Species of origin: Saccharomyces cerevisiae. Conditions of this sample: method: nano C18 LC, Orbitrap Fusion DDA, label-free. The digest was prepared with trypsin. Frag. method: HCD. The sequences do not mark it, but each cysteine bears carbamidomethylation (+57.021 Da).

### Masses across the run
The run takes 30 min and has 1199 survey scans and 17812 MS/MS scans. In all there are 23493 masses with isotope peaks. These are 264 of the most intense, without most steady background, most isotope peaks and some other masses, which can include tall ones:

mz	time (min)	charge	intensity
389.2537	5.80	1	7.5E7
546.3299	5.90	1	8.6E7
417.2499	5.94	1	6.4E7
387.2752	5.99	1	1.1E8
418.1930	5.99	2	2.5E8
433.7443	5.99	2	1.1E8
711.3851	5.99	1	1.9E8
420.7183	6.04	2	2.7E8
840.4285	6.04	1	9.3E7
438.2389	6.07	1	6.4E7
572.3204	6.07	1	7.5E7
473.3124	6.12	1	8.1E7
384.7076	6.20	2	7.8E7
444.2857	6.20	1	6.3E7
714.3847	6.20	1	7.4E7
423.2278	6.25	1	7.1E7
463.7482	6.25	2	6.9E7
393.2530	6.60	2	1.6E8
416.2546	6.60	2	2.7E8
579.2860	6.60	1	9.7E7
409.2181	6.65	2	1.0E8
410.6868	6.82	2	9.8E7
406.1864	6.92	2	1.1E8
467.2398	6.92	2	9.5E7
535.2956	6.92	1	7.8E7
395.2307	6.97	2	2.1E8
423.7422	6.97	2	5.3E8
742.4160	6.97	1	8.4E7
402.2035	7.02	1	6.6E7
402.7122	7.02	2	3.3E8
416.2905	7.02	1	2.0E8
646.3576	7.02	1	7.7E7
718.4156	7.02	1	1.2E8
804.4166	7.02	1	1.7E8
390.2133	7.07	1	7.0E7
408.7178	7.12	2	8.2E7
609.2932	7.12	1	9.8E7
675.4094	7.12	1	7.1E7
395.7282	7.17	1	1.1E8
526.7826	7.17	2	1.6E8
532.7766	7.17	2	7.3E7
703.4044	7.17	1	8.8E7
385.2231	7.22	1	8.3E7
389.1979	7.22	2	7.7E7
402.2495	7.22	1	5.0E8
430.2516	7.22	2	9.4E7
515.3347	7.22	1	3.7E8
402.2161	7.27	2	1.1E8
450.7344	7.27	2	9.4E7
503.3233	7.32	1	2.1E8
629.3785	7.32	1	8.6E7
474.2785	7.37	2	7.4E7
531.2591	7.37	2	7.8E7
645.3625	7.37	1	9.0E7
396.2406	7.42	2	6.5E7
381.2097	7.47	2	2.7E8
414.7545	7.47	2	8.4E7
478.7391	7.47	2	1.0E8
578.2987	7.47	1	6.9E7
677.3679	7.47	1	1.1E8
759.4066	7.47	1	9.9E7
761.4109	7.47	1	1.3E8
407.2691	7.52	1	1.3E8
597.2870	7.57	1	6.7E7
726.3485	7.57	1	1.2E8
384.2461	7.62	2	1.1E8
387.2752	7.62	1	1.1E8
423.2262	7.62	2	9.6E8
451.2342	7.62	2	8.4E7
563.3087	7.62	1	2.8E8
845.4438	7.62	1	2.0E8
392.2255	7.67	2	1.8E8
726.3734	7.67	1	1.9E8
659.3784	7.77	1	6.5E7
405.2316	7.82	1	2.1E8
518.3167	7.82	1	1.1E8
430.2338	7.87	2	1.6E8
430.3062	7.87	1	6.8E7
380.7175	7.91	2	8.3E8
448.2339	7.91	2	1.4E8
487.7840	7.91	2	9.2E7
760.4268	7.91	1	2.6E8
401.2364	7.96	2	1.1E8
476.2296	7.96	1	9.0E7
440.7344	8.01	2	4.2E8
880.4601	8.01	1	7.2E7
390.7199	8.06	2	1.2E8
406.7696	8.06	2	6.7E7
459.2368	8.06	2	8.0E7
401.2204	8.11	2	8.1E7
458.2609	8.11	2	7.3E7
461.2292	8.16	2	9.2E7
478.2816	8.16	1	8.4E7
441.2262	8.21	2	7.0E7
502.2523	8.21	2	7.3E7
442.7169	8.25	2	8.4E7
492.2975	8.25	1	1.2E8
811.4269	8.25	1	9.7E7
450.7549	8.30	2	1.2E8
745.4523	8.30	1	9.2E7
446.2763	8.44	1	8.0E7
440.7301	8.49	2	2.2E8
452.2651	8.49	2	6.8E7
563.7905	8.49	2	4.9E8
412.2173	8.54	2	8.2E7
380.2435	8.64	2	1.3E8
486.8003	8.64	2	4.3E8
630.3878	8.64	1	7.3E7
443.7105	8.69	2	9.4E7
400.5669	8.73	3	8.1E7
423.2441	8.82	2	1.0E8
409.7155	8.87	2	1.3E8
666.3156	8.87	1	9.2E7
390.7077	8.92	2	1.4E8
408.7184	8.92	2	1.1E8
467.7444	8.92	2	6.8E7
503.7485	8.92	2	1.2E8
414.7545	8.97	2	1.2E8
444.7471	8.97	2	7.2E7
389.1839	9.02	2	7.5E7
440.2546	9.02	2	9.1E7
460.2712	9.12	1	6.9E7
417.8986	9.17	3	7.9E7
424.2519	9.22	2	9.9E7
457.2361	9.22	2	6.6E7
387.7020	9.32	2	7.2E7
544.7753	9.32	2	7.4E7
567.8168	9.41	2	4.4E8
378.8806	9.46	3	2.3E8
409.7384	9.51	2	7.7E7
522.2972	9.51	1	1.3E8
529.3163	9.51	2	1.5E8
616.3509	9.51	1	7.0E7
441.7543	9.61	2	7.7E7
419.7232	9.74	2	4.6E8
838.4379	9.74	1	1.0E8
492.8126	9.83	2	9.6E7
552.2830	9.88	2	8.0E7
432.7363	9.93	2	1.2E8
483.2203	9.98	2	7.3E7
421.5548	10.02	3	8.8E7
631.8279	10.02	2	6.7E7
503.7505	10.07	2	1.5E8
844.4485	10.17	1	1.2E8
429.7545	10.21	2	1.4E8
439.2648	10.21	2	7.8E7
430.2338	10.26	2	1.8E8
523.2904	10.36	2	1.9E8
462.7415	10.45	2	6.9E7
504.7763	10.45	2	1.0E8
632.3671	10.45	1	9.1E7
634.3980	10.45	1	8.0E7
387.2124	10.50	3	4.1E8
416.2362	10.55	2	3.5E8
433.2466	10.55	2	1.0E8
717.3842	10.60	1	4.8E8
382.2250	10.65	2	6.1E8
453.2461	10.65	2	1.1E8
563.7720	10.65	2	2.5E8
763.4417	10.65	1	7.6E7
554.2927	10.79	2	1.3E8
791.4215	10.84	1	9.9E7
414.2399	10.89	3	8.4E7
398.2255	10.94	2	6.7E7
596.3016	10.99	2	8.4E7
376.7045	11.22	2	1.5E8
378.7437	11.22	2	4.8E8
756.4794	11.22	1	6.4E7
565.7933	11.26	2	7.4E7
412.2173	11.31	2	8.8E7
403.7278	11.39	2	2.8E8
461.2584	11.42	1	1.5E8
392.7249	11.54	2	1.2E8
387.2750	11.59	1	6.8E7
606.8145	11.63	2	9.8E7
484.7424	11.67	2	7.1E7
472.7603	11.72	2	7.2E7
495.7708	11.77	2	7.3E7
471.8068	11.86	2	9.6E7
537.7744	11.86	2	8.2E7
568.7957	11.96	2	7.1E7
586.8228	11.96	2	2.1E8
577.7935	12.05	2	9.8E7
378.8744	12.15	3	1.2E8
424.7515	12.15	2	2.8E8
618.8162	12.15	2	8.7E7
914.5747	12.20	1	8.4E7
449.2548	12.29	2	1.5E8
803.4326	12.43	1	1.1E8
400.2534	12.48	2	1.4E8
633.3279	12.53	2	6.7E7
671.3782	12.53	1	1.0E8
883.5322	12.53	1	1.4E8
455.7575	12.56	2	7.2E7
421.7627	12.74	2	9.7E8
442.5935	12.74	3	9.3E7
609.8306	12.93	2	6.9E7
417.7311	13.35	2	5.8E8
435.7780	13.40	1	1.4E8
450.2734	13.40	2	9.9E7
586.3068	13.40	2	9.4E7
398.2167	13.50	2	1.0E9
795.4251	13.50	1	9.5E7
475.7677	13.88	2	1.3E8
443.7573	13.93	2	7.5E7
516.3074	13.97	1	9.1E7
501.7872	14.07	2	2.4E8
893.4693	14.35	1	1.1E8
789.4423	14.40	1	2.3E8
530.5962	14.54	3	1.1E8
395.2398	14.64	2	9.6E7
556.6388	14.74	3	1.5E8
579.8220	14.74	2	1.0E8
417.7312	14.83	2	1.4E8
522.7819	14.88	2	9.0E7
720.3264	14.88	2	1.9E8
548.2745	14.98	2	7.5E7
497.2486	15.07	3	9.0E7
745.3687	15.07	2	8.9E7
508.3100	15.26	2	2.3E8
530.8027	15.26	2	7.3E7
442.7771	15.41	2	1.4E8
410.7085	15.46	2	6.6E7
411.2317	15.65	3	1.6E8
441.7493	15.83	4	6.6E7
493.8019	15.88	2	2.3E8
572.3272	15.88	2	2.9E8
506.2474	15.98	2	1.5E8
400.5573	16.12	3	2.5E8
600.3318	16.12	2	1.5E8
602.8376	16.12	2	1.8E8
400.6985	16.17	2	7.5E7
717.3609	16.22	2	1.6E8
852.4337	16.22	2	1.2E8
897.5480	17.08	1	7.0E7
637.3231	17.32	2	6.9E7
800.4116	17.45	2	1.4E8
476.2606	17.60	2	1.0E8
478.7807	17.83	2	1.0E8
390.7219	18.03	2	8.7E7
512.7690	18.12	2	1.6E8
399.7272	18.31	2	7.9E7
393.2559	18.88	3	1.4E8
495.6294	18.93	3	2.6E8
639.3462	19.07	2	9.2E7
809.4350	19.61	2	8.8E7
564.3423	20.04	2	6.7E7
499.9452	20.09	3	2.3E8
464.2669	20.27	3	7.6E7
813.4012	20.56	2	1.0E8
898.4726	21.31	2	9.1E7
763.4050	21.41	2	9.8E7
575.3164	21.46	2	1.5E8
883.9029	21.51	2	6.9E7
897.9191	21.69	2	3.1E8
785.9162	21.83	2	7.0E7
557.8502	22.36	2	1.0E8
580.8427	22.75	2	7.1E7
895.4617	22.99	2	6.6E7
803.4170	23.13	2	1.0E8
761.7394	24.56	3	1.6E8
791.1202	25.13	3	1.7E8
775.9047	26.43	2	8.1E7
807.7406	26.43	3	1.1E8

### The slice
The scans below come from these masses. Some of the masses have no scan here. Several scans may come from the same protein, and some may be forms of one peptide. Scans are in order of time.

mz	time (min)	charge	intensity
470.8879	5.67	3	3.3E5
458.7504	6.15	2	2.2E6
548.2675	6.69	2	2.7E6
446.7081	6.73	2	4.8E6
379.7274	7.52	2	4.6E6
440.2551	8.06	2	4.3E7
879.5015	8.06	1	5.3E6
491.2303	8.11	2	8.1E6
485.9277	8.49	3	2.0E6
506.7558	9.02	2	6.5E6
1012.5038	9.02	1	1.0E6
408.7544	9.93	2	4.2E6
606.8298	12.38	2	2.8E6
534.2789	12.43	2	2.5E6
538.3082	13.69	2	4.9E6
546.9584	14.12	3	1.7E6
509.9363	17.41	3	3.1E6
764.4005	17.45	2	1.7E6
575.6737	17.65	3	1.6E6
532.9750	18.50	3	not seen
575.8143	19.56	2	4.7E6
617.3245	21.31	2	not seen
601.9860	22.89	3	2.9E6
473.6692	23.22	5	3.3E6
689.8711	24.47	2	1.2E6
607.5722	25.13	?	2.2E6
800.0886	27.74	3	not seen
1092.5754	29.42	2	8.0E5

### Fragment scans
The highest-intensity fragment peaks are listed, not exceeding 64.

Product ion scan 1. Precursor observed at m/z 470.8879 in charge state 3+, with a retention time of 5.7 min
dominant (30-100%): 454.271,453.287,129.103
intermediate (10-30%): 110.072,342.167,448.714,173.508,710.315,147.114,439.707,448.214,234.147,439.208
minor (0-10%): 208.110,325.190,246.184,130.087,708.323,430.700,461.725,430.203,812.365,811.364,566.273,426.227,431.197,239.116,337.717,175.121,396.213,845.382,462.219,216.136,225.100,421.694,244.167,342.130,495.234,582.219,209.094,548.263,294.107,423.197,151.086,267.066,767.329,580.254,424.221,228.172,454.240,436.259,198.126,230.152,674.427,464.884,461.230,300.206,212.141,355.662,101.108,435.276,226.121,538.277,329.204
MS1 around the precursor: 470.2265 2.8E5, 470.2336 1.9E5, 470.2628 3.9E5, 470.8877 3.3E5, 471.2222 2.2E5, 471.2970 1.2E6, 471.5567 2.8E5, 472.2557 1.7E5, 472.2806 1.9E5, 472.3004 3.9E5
Peaks accounted for:
m/z 147.114: y1 +K
m/z 234.147: y2 +S
m/z 708.323: y7
m/z 845.382: y8 +H
m/z 423.197: y8²⁺
m/z 239.116: b2 +HT
m/z 495.234: b5 +ANA
m/z 566.273: b6 +A
m/z 129.103: y1-H2O
m/z 130.087: y1-NH3
m/z 216.136: y2-H2O
m/z 548.263: b6-H2O
m/z 580.254: b12-H2O²⁺
m/z 538.277: a6
m/z 464.884: precursor-H2O³⁺
m/z 101.108: immonium K
m/z 110.072: immonium H
Match: HTANAAHSSQGDSK [strong]

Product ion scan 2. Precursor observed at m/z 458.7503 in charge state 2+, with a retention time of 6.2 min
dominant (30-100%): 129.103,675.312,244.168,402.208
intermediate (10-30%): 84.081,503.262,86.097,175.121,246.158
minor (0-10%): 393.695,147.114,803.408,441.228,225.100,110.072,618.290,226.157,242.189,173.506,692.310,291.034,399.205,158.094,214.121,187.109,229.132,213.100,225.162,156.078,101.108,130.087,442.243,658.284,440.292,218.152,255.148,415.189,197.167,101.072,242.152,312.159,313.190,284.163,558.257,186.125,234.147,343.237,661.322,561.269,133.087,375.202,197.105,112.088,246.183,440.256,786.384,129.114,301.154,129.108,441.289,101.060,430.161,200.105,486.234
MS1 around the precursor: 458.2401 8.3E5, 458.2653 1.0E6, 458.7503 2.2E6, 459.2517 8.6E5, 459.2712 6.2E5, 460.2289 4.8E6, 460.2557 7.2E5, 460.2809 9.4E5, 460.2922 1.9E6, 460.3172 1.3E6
Peaks accounted for:
m/z 175.121: y1 +R
m/z 246.158: y2 +A
m/z 375.202: y3 +E
m/z 503.262: y4 +Q
m/z 618.290: y5 +D
m/z 675.312: y6 +G
m/z 803.408: y7 +K
m/z 402.208: y7²⁺
m/z 242.189: b2 +LK
m/z 158.094: y1-NH3
m/z 229.132: y2-NH3
m/z 486.234: y4-NH3
m/z 658.284: y6-NH3
m/z 786.384: y7-NH3
m/z 393.695: y7-NH3²⁺
m/z 225.162: b2-NH3
m/z 186.125: internal KG
m/z 301.154: internal KGD
m/z 430.161: internal GDQE
m/z 84.081: immonium K-NH3
m/z 86.097: immonium L/I
m/z 101.072: immonium Q
m/z 101.108: immonium K
m/z 112.088: immonium R-NH3
m/z 129.114: immonium R
Match: LKGDQEAR [very strong]

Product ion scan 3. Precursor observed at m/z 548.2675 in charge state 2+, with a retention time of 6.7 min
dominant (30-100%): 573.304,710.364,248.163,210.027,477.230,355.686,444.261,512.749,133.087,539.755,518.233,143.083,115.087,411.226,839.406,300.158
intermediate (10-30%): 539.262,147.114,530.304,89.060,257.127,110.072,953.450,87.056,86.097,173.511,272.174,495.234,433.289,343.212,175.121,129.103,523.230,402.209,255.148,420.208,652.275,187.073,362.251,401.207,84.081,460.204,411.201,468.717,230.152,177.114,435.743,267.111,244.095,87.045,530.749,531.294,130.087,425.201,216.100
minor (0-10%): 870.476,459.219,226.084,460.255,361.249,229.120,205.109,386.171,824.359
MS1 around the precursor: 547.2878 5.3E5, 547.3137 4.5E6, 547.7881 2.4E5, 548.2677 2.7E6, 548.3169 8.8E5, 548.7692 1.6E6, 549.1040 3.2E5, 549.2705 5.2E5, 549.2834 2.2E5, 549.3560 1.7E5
Peaks accounted for:
m/z 175.121: y1 +R
m/z 272.174: y2 +P
m/z 343.212: y3 +A
m/z 444.261: y4 +T
m/z 573.304: y5 +E
m/z 710.364: y6 +H
m/z 355.686: y6²⁺
m/z 839.406: y7 +E
m/z 420.208: y7²⁺
m/z 953.450: y8 +N
m/z 477.230: y8²⁺
m/z 512.749: y9²⁺ +A
m/z 143.083: b2 +AA
m/z 257.127: b3 +N
m/z 386.171: b4 +E
m/z 523.230: b5 +H
m/z 652.275: b6 +E
m/z 824.359: b8 +TA
m/z 255.148: y2-NH3
m/z 411.201: y7-H2O²⁺
m/z 468.717: y8-NH3²⁺
m/z 115.087: a2
m/z 495.234: a5
m/z 539.262: precursor-H2O²⁺
m/z 539.755: precursor-NH3²⁺
m/z 216.100: internal NE-CO
m/z 226.084: internal NE-H2O
m/z 244.095: internal NE
m/z 267.111: internal EH
m/z 87.056: immonium N
m/z 110.072: immonium H
Match: AANEHETAPR [very strong]

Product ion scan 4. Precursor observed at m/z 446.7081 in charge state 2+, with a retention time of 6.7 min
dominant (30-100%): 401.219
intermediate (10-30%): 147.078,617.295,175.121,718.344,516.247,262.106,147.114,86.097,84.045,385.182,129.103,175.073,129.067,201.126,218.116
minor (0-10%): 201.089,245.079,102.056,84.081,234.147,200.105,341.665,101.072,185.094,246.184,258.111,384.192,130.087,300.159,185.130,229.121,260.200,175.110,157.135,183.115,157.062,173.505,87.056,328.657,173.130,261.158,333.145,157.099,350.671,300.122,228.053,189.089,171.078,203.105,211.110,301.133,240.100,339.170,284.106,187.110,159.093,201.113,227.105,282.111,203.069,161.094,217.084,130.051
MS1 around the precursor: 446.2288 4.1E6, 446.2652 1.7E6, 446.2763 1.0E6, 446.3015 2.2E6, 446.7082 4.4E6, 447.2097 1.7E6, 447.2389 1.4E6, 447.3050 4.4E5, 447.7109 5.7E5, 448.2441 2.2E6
Peaks accounted for:
m/z 175.121: y1 +R
m/z 401.219: y3 +PE
m/z 516.247: y4 +D
m/z 617.295: y5 +T
m/z 718.344: y6 +T
m/z 175.073: b2 +SS
m/z 384.192: y3-NH3
m/z 350.671: y6-H2O²⁺
m/z 157.062: b2-H2O
m/z 258.111: b3-H2O
m/z 147.078: a2
m/z 161.094: internal ST-CO
m/z 171.078: internal ST-H2O
m/z 175.110: internal TT-CO
m/z 185.094: internal TT-H2O
m/z 189.089: internal ST
m/z 203.105: internal TT
m/z 217.084: internal TD
m/z 227.105: internal PE
m/z 84.045: immonium E-H2O
m/z 102.056: immonium E
Match: SSTTDPER [very strong]

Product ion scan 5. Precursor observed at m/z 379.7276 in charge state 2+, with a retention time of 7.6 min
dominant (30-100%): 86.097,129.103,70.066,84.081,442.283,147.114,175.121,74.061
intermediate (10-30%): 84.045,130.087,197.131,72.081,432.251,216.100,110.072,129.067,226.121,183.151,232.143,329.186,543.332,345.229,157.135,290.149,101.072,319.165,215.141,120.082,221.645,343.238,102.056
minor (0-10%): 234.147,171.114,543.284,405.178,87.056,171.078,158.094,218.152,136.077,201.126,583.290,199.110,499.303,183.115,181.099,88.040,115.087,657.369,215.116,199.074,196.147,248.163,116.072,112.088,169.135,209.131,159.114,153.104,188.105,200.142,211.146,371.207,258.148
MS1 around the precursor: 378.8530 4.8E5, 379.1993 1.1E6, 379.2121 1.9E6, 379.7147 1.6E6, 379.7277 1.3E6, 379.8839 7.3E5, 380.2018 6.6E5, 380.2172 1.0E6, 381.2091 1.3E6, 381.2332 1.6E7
Peaks accounted for: no assignments
Match: not identified

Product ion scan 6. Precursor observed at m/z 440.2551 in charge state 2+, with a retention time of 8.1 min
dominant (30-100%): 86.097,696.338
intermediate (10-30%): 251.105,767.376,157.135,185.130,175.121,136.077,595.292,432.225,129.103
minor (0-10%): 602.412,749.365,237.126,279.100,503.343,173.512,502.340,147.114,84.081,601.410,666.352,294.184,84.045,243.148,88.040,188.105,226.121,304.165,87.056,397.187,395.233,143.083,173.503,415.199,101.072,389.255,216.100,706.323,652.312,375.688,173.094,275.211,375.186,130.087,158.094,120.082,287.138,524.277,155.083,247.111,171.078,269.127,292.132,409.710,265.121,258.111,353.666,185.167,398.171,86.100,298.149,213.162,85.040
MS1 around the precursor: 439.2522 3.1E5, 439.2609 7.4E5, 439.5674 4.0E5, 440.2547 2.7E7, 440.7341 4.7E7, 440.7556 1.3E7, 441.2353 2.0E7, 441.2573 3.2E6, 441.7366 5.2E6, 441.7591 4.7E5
Peaks accounted for:
m/z 147.114: y1 +K
m/z 275.211: y2 +K
m/z 389.255: y3 +N
m/z 502.340: y4 +L
m/z 601.410: y5 +V
m/z 279.100: b2 +DY
m/z 129.103: y1-H2O
m/z 130.087: y1-NH3
m/z 88.040: a1
m/z 251.105: a2
m/z 84.081: immonium K-NH3
m/z 86.097: immonium L/I
m/z 87.056: immonium N
m/z 136.077: immonium Y
Match: DYVLNKK [very strong]
Probable second peptide in the scan: IATYQER, 2+, precursor 440.73. Ions: y1 175.121, b2 185.130, y2 304.165, y3 432.225, y4 595.292, y5 696.338, y6 767.376

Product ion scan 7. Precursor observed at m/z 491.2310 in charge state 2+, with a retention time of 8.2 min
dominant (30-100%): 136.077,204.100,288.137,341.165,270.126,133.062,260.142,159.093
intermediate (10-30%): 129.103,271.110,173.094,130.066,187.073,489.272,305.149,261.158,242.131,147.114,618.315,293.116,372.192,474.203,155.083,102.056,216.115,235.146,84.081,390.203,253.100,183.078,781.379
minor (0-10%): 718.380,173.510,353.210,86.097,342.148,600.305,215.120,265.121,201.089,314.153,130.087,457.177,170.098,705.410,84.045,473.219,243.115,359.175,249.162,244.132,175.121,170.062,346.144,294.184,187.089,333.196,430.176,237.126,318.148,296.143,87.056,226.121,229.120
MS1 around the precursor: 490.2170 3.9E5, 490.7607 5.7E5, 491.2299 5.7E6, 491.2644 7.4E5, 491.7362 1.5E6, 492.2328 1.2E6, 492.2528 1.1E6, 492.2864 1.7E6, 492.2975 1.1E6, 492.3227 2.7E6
Peaks accounted for:
m/z 147.114: y1 +K
m/z 261.158: y2 +N
m/z 390.203: y3 +E
m/z 489.272: y4 +V
m/z 618.315: y5 +E
m/z 781.379: y6 +Y
m/z 201.089: b2 +EA
m/z 129.103: y1-H2O
m/z 130.087: y1-NH3
m/z 244.132: y2-NH3
m/z 372.192: y3-H2O
m/z 600.305: y5-H2O
m/z 183.078: b2-H2O
m/z 346.144: b3-H2O
m/z 102.056: a1
m/z 173.094: a2
m/z 84.045: immonium E-H2O
m/z 84.081: immonium K-NH3
m/z 87.056: immonium N
m/z 136.077: immonium Y
Match: EAYEVENK [strong]

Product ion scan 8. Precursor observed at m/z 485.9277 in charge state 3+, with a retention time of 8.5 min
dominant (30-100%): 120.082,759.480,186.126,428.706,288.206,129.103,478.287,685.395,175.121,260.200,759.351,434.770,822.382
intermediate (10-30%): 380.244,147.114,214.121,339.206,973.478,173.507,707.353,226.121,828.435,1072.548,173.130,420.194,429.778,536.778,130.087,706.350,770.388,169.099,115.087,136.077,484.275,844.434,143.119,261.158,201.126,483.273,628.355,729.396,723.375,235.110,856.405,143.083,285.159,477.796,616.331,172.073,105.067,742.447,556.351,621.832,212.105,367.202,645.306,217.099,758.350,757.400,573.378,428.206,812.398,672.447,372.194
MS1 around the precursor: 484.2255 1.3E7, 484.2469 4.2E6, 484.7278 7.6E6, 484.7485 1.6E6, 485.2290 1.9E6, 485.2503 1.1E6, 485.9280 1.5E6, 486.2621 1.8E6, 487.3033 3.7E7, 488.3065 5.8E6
Peaks accounted for:
m/z 147.114: y1 +K
m/z 261.158: y2 +N
m/z 372.194: y6²⁺
m/z 844.434: y7 +T
m/z 973.478: y8 +E
m/z 1072.548: y9 +V
m/z 536.778: y9²⁺
m/z 621.832: y11²⁺ +GI
m/z 214.121: b2 +VN
m/z 129.103: y1-H2O
m/z 130.087: y1-NH3
m/z 367.202: b4-NH3
m/z 186.126: a2
Match: VNGIVETNRPDNK [very strong]

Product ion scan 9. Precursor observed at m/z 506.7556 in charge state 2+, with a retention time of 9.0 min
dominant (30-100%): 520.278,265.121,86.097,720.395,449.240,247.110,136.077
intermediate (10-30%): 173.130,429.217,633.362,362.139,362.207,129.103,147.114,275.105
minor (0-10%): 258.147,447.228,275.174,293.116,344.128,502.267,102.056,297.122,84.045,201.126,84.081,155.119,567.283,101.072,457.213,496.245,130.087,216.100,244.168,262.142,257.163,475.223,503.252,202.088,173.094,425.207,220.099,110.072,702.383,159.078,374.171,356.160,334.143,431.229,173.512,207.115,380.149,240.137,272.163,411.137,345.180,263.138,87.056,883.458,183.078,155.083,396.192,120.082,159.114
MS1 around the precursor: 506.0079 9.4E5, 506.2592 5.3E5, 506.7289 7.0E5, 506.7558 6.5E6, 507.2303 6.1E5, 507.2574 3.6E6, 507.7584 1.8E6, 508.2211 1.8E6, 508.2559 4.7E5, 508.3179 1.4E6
Peaks accounted for:
m/z 147.114: y1 +K
m/z 275.174: y2 +Q
m/z 362.207: y3 +S
m/z 449.240: y4 +S
m/z 520.278: y5 +A
m/z 633.362: y6 +I
m/z 720.395: y7 +S
m/z 883.458: y8 +Y
m/z 293.116: b2 +EY
m/z 380.149: b3 +S
m/z 129.103: y1-H2O
m/z 130.087: y1-NH3
m/z 257.163: y2-H2O
m/z 258.147: y2-NH3
m/z 345.180: y3-NH3
m/z 431.229: y4-H2O
m/z 502.267: y5-H2O
m/z 503.252: y5-NH3
m/z 702.383: y7-H2O
m/z 275.105: b2-H2O
m/z 362.139: b3-H2O
m/z 475.223: b4-H2O
m/z 102.056: a1
m/z 265.121: a2
m/z 159.078: internal AS
m/z 173.130: internal SI-CO
m/z 201.126: internal SI
m/z 216.100: internal SQ
m/z 272.163: internal SIA
m/z 374.171: internal ASSQ
m/z 84.045: immonium E-H2O
m/z 84.081: immonium K-NH3
m/z 86.097: immonium L/I
m/z 101.072: immonium Q
m/z 136.077: immonium Y
Match: EYSIASSQK [very strong]

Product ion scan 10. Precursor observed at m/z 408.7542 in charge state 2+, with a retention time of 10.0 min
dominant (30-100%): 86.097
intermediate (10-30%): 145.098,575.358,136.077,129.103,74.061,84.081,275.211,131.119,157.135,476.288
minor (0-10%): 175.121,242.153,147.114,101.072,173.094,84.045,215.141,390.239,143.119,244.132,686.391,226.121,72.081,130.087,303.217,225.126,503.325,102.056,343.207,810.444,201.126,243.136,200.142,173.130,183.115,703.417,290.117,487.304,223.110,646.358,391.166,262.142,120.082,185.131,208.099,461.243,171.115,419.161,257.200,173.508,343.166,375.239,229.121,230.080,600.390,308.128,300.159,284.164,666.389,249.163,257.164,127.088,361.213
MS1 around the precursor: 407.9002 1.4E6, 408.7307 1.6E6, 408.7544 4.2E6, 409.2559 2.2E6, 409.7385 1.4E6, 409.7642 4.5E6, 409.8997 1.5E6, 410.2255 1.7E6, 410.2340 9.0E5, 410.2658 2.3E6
Peaks accounted for:
m/z 175.121: y1 +R
m/z 375.239: y3 +TV
m/z 476.288: y4 +T
m/z 575.358: y5 +V
m/z 703.417: y6 +Q
m/z 242.153: b2 +LQ
m/z 257.164: y2-NH3
m/z 686.391: y6-NH3
m/z 343.207: y6-H2O²⁺
m/z 225.126: b2-NH3
m/z 72.081: immonium V
m/z 74.061: immonium T
m/z 84.045: immonium Q-NH3
m/z 86.097: immonium L/I
m/z 101.072: immonium Q
Match: LQVTTVR [very strong]

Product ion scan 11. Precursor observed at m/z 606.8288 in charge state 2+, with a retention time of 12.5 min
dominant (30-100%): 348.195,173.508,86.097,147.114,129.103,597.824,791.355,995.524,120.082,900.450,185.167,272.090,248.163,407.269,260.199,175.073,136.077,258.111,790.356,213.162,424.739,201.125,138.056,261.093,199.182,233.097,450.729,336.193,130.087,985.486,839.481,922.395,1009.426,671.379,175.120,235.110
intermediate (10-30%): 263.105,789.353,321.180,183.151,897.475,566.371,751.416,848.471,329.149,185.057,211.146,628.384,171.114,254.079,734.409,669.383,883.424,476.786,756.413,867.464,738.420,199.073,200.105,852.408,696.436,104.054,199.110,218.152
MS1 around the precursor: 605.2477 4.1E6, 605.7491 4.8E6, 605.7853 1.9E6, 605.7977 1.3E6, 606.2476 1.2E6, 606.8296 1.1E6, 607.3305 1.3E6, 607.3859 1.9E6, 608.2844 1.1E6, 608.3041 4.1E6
Peaks accounted for:
m/z 147.114: y1 +K
m/z 248.163: y2 +T
m/z 839.481: y7
m/z 476.786: y8²⁺ +L
m/z 261.093: b2 +EM
m/z 852.408: b7
m/z 129.103: y1-H2O
m/z 130.087: y1-NH3
m/z 233.097: a2
m/z 597.824: precursor-H2O²⁺
m/z 86.097: immonium L/I
m/z 104.054: immonium M
Match: EMLNHNLITK [very strong]

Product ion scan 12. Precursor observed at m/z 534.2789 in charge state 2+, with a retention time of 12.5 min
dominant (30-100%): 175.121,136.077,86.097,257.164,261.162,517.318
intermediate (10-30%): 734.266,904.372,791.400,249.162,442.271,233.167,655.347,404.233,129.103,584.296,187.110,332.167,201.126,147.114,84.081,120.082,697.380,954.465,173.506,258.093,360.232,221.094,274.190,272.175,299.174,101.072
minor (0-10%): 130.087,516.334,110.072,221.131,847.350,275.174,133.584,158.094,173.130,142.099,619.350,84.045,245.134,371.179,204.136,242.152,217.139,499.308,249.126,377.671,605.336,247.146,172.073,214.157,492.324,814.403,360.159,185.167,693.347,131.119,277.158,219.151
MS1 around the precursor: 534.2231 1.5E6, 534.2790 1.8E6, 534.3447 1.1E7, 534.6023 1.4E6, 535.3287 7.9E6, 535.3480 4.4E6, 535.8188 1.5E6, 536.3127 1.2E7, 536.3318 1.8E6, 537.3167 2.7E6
Peaks accounted for:
m/z 147.114: y1 +K
m/z 442.271: y4 +PPT
m/z 605.336: y5 +Y
m/z 791.400: y7 +GE
m/z 954.465: y8 +Y
m/z 277.158: b2 +IY
m/z 129.103: y1-H2O
m/z 130.087: y1-NH3
m/z 249.162: a2
m/z 84.045: immonium E-H2O
m/z 84.081: immonium K-NH3
m/z 86.097: immonium L/I
m/z 136.077: immonium Y
Match: IYGEYPPTK [very strong]

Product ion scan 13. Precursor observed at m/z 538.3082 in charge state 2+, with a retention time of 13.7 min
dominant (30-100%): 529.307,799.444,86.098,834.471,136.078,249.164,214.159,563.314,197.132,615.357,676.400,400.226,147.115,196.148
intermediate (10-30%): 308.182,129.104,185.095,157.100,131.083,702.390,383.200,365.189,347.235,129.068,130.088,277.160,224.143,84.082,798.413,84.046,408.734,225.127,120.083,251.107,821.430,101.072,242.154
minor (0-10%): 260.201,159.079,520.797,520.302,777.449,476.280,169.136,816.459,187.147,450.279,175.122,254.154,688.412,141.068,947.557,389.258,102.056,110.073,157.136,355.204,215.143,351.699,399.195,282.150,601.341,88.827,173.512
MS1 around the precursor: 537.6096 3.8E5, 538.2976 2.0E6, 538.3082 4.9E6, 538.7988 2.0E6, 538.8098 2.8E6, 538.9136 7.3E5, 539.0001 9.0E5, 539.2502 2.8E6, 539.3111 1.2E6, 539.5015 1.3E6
Peaks accounted for:
m/z 147.115: y1 +K
m/z 563.314: y5
m/z 676.400: y6 +L
m/z 834.471: y8 +AS
m/z 947.557: y9 +I
m/z 242.154: b2 +QI
m/z 400.226: b4 +AS
m/z 129.104: y1-H2O
m/z 130.088: y1-NH3
m/z 816.459: y8-H2O
m/z 408.734: y8-H2O²⁺
m/z 224.143: b2-H2O
m/z 225.127: b2-NH3
m/z 383.200: b4-NH3
m/z 101.072: a1
m/z 214.159: a2
m/z 529.307: precursor-H2O²⁺
m/z 131.083: internal AS-CO
m/z 141.068: internal AS-H2O
m/z 159.079: internal AS
m/z 84.046: immonium E-H2O
m/z 84.082: immonium K-NH3
m/z 86.098: immonium L/I
m/z 102.056: immonium E
Match: QIASLEISSK [moderate]; or QIALSEISSK [very weak]; or GALSSAILSEK [very weak]

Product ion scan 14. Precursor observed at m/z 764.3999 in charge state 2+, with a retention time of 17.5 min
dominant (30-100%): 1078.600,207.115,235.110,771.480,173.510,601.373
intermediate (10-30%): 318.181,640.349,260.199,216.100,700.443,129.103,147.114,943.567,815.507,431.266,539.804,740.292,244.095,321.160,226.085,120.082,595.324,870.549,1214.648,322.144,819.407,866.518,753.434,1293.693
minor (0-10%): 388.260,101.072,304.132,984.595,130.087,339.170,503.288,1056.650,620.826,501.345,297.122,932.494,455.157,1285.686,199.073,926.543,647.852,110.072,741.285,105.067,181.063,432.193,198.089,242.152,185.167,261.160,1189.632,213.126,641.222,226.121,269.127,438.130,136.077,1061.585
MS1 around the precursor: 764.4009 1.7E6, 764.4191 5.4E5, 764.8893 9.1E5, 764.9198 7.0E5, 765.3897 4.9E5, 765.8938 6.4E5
Peaks accounted for:
m/z 147.114: y1 +K
m/z 260.199: y2 +L
m/z 503.288: y4 +QD
m/z 640.349: y5 +H
m/z 753.434: y6 +L
m/z 866.518: y7 +L
m/z 1078.600: y9 +PD
m/z 539.804: y9²⁺
m/z 1293.693: y11 +SQ
m/z 235.110: b2 +SF
m/z 322.144: b3 +S
m/z 129.103: y1-H2O
m/z 130.087: y1-NH3
m/z 1189.632: y10-NH3
m/z 595.324: y10-NH3²⁺
m/z 304.132: b3-H2O
m/z 432.193: b4-H2O
m/z 207.115: a2
m/z 198.089: internal SQ-H2O
m/z 216.100: internal SQ
m/z 226.121: internal QP
m/z 244.095: internal QD
m/z 101.072: immonium Q
m/z 110.072: immonium H
m/z 120.082: immonium F
Match: SFSQPDLLHQDLK [very strong]

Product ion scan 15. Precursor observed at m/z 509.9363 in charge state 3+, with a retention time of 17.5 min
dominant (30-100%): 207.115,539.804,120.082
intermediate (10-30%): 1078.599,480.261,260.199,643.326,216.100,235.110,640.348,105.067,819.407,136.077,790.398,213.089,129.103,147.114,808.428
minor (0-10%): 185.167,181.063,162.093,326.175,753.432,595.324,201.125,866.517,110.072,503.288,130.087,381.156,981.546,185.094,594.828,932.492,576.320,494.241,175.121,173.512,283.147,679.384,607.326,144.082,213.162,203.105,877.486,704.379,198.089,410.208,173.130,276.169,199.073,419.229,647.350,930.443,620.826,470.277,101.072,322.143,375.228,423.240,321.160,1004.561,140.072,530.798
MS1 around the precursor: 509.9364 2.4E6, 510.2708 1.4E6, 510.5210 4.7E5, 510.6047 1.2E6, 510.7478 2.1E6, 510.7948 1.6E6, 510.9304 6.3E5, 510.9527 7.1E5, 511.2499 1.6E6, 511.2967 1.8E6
Same neutral mass as scan 14, in a different charge state and at about the same time. The peaks in common include that scan's y1, y2, y4, y5, y6, y7, y9 and y9²⁺.
Peaks accounted for:
m/z 147.114: y1 +K
m/z 260.199: y2 +L
m/z 375.228: y3 +D
m/z 503.288: y4 +Q
m/z 640.348: y5 +H
m/z 753.432: y6 +L
m/z 866.517: y7 +L
m/z 981.546: y8 +D
m/z 1078.599: y9 +P
m/z 539.804: y9²⁺
m/z 647.350: y11²⁺ +SQ
m/z 235.110: b2 +SF
m/z 322.143: b3 +S
m/z 129.103: y1-H2O
m/z 130.087: y1-NH3
m/z 530.798: y9-H2O²⁺
m/z 594.828: y10-H2O²⁺
m/z 595.324: y10-NH3²⁺
m/z 207.115: a2
m/z 185.094: internal PD-CO
m/z 198.089: internal SQ-H2O
m/z 213.089: internal PD
m/z 216.100: internal SQ
m/z 326.175: internal PDL
m/z 381.156: internal HQD
m/z 494.241: internal LHQD
m/z 576.320: internal PDLLH
m/z 704.379: internal PDLLHQ
m/z 101.072: immonium Q
m/z 110.072: immonium H
m/z 120.082: immonium F
Match: SFSQPDLLHQDLK [very strong]

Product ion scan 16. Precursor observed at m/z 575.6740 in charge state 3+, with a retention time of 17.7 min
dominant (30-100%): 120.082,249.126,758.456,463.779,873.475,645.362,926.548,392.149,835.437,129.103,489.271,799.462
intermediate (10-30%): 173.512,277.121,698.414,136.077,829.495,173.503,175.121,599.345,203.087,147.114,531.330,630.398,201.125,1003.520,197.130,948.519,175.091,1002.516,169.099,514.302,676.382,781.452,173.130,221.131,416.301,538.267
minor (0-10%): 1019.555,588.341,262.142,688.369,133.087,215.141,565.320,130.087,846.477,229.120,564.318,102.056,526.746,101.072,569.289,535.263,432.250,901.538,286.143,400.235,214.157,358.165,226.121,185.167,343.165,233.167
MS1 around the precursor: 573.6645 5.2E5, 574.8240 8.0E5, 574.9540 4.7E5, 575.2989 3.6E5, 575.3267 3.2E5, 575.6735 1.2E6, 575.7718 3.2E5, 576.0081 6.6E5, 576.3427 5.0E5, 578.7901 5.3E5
Peaks accounted for:
m/z 175.121: y1 +R
m/z 416.301: y3 +LK
m/z 531.330: y4 +D
m/z 630.398: y5 +V
m/z 758.456: y7 +GA
m/z 829.495: y8 +A
m/z 926.548: y9 +P
m/z 463.779: y9²⁺
m/z 514.302: y10²⁺ +T
m/z 599.345: b5
m/z 698.414: b6 +V
m/z 799.462: b7 +T
m/z 400.235: b7²⁺
m/z 781.452: b7-H2O
m/z 226.121: internal PAG
m/z 286.143: internal AVD
m/z 343.165: internal GAVD
m/z 358.165: internal LED
m/z 102.056: immonium E
Match: KLEDLVTPAGAVDLKR [very strong]

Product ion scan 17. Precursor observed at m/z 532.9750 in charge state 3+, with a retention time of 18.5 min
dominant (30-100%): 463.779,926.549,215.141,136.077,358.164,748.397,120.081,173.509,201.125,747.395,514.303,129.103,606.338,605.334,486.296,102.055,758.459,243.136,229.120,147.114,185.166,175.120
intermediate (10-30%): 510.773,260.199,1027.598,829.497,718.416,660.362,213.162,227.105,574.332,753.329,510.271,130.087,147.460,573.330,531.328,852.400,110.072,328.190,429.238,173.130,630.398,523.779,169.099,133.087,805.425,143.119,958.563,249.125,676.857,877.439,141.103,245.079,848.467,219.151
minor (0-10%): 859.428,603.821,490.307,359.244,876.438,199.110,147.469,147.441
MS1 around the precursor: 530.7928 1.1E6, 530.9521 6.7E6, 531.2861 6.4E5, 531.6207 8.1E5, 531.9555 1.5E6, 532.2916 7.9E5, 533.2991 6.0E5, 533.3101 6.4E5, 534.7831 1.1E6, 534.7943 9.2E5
Relative to scan 16, the neutral mass is about 128.10 Da lighter. Shared peaks include that scan's y1, y4, y5, y7, y8, y9, y9²⁺ and y10²⁺.
Peaks accounted for:
m/z 175.120: y1 +R
m/z 531.328: y4 +DLK
m/z 630.398: y5 +V
m/z 758.459: y7 +GA
m/z 829.497: y8 +A
m/z 926.549: y9 +P
m/z 463.779: y9²⁺
m/z 1027.598: y10 +T
m/z 514.303: y10²⁺
m/z 243.136: b2 +LE
m/z 358.164: b3 +D
m/z 215.141: a2
m/z 328.190: internal DLV
m/z 429.238: internal DLVT
m/z 102.055: immonium E
Match: LEDLVTPAGAVDLKR [very strong]

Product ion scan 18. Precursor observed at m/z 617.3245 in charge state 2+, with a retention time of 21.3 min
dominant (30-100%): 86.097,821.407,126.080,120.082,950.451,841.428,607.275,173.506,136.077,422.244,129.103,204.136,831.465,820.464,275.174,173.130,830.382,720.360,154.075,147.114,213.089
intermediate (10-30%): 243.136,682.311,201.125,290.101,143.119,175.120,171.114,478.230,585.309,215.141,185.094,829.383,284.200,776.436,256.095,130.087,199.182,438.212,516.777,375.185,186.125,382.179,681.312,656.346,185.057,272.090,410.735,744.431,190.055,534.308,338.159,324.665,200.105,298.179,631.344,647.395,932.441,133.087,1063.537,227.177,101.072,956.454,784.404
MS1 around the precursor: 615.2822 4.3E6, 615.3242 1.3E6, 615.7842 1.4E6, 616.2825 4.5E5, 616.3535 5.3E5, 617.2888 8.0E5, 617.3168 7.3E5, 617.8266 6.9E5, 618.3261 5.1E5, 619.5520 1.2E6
Peaks accounted for:
m/z 175.120: y1 +R
m/z 478.230: y4 +SSE
m/z 607.275: y5 +E
m/z 720.360: y6 +I
m/z 821.407: y7 +T
m/z 950.451: y8 +E
m/z 1063.537: y9 +L
m/z 171.114: b2 +GL
m/z 284.200: b3 +L
m/z 932.441: y8-H2O
m/z 143.119: a2
m/z 86.097: immonium L/I
Match: GLLETIESSER [very strong]

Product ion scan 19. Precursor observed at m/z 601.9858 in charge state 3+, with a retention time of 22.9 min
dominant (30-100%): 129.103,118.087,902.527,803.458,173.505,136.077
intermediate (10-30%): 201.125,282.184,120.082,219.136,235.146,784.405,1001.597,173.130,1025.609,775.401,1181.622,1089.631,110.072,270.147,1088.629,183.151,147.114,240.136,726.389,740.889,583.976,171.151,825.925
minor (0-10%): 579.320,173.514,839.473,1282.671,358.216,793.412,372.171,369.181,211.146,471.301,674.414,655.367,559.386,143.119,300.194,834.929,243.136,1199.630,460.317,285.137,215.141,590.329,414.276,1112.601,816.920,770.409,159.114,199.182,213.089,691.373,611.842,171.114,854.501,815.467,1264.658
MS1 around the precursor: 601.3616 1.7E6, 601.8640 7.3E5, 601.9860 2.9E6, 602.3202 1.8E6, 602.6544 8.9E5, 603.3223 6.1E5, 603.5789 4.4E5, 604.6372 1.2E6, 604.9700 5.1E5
Peaks accounted for:
m/z 118.087: y1 +V
m/z 219.136: y2 +T
m/z 793.412: b15²⁺
m/z 201.125: y2-H2O
m/z 369.181: b3-H2O
m/z 579.320: b5-H2O
m/z 726.389: b6-H2O
m/z 839.473: b7-H2O
m/z 611.842: b10-H2O²⁺
m/z 740.889: b14-H2O²⁺
m/z 784.405: b15-H2O²⁺
m/z 834.929: b16-H2O²⁺
m/z 110.072: immonium H
m/z 120.082: immonium F
Match: EEKPLFLVFHGGSGSTV [weak]

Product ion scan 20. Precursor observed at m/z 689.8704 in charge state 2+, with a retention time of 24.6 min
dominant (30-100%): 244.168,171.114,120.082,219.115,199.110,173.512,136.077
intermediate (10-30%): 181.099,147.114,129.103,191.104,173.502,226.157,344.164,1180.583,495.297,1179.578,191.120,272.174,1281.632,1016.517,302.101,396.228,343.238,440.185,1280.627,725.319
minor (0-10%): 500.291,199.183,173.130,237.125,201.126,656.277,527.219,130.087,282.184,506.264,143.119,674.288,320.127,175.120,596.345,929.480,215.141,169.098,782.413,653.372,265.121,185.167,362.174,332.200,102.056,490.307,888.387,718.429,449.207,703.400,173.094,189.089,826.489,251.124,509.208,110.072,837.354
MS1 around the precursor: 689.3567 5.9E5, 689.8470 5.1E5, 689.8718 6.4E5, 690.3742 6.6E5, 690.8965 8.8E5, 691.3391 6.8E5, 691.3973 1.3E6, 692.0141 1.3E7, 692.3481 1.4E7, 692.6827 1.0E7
Peaks accounted for:
m/z 191.104: y2 +TA
m/z 219.115: b2 +FA
m/z 332.200: b3 +I
m/z 500.291: b5 +PA
m/z 826.489: b8 +INV
m/z 173.094: y2-H2O
m/z 191.120: a2
m/z 120.082: immonium F
Match: FAIPAINVTSSSTA [moderate]

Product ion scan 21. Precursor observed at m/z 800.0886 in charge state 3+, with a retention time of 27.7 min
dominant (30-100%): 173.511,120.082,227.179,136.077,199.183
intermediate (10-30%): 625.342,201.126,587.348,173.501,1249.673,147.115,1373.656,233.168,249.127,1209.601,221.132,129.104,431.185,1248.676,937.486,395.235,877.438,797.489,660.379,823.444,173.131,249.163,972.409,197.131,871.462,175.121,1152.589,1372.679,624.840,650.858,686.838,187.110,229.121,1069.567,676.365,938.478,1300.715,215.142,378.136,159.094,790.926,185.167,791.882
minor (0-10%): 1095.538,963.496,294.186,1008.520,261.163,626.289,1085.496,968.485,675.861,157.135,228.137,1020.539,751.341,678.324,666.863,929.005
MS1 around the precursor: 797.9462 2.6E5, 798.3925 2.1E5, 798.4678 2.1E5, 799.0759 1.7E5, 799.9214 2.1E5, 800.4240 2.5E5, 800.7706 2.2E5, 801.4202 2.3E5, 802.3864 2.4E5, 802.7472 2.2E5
Peaks accounted for: no assignments
Match: no peptide assigned

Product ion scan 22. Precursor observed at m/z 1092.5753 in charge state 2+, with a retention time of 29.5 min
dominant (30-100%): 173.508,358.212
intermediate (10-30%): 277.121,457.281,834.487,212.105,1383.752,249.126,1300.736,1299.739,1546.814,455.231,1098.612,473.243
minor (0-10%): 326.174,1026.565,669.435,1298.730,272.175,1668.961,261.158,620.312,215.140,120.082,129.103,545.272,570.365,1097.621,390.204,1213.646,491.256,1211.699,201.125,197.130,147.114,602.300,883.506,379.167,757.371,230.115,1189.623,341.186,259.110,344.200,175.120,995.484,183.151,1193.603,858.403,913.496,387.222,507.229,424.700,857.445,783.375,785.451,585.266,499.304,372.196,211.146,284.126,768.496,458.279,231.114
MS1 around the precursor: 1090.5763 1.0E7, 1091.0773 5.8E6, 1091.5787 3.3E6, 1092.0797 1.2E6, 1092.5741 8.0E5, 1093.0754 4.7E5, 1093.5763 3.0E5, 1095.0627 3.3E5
Peaks accounted for:
m/z 147.114: y1 +K
m/z 261.158: y2 +N
m/z 358.212: y3 +P
m/z 457.281: y4 +V
m/z 570.365: y5 +L
m/z 669.435: y6 +V
m/z 768.496: y7 +V
m/z 1213.646: y11
m/z 1383.752: y13 +GL
m/z 1546.814: y14 +Y
m/z 277.121: b2 +EF
m/z 390.204: b3 +L
m/z 491.256: b4 +T
m/z 858.403: b7 +FYG
m/z 129.103: y1-H2O
m/z 341.186: y3-NH3
m/z 259.110: b2-H2O
m/z 372.196: b3-H2O
m/z 473.243: b4-H2O
m/z 620.312: b5-H2O
m/z 783.375: b6-H2O
m/z 249.126: a2
m/z 197.130: internal VP
m/z 212.105: internal PN
m/z 215.140: internal LT
m/z 120.082: immonium F
Match: EFLTFYGLNESDVVLVPNK [very strong]

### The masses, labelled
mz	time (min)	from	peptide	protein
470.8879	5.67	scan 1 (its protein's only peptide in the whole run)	HTANAAHSSQGDSK	BNA2 (rests on one peptide)
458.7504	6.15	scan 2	LKGDQEAR	GRS1
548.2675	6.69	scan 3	AANEHETAPR	FAA1 (or a close relative)
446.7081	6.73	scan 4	SSTTDPER	SBA1
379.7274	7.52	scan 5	unassigned	-
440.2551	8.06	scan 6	DYVLNKK	FBA1
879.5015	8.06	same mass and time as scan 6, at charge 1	DYVLNKK	FBA1
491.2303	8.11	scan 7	EAYEVENK	MET10
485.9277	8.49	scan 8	VNGIVETNRPDNK	RPN7
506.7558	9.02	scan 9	EYSIASSQK	MET10
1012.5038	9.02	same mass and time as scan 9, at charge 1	EYSIASSQK	MET10
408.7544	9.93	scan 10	LQVTTVR	PHO88
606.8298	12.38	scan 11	EMLNHNLITK	LSC2
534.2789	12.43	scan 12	IYGEYPPTK	PRE8
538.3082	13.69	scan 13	QIASLEISSK (uncertain)	-
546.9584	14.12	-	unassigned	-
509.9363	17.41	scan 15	SFSQPDLLHQDLK	MET10
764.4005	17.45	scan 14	SFSQPDLLHQDLK	MET10
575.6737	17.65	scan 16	KLEDLVTPAGAVDLKR	MET10
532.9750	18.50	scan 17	LEDLVTPAGAVDLKR	MET10
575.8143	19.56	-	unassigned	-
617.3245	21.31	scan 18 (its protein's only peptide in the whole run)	GLLETIESSER	RAI1 (rests on one peptide)
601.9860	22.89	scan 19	EEKPLFLVFHGGSGSTV (uncertain)	FBA1, if the peptide is right
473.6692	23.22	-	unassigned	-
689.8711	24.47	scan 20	FAIPAINVTSSSTA (uncertain)	FBA1, if the peptide is right
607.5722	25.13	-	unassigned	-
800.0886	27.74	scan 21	unassigned	-
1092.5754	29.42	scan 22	EFLTFYGLNESDVVLVPNK	MET10

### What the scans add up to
- Scans 7, 9, 14, 15, 16, 17 and 22: 6 peptides of Sulfite reductase [NADPH] flavoprotein component (MET10, P39692). These scans cover residues 45-57, 634-641, 703-721, 766-781 and 818-826 of its 1035 residues.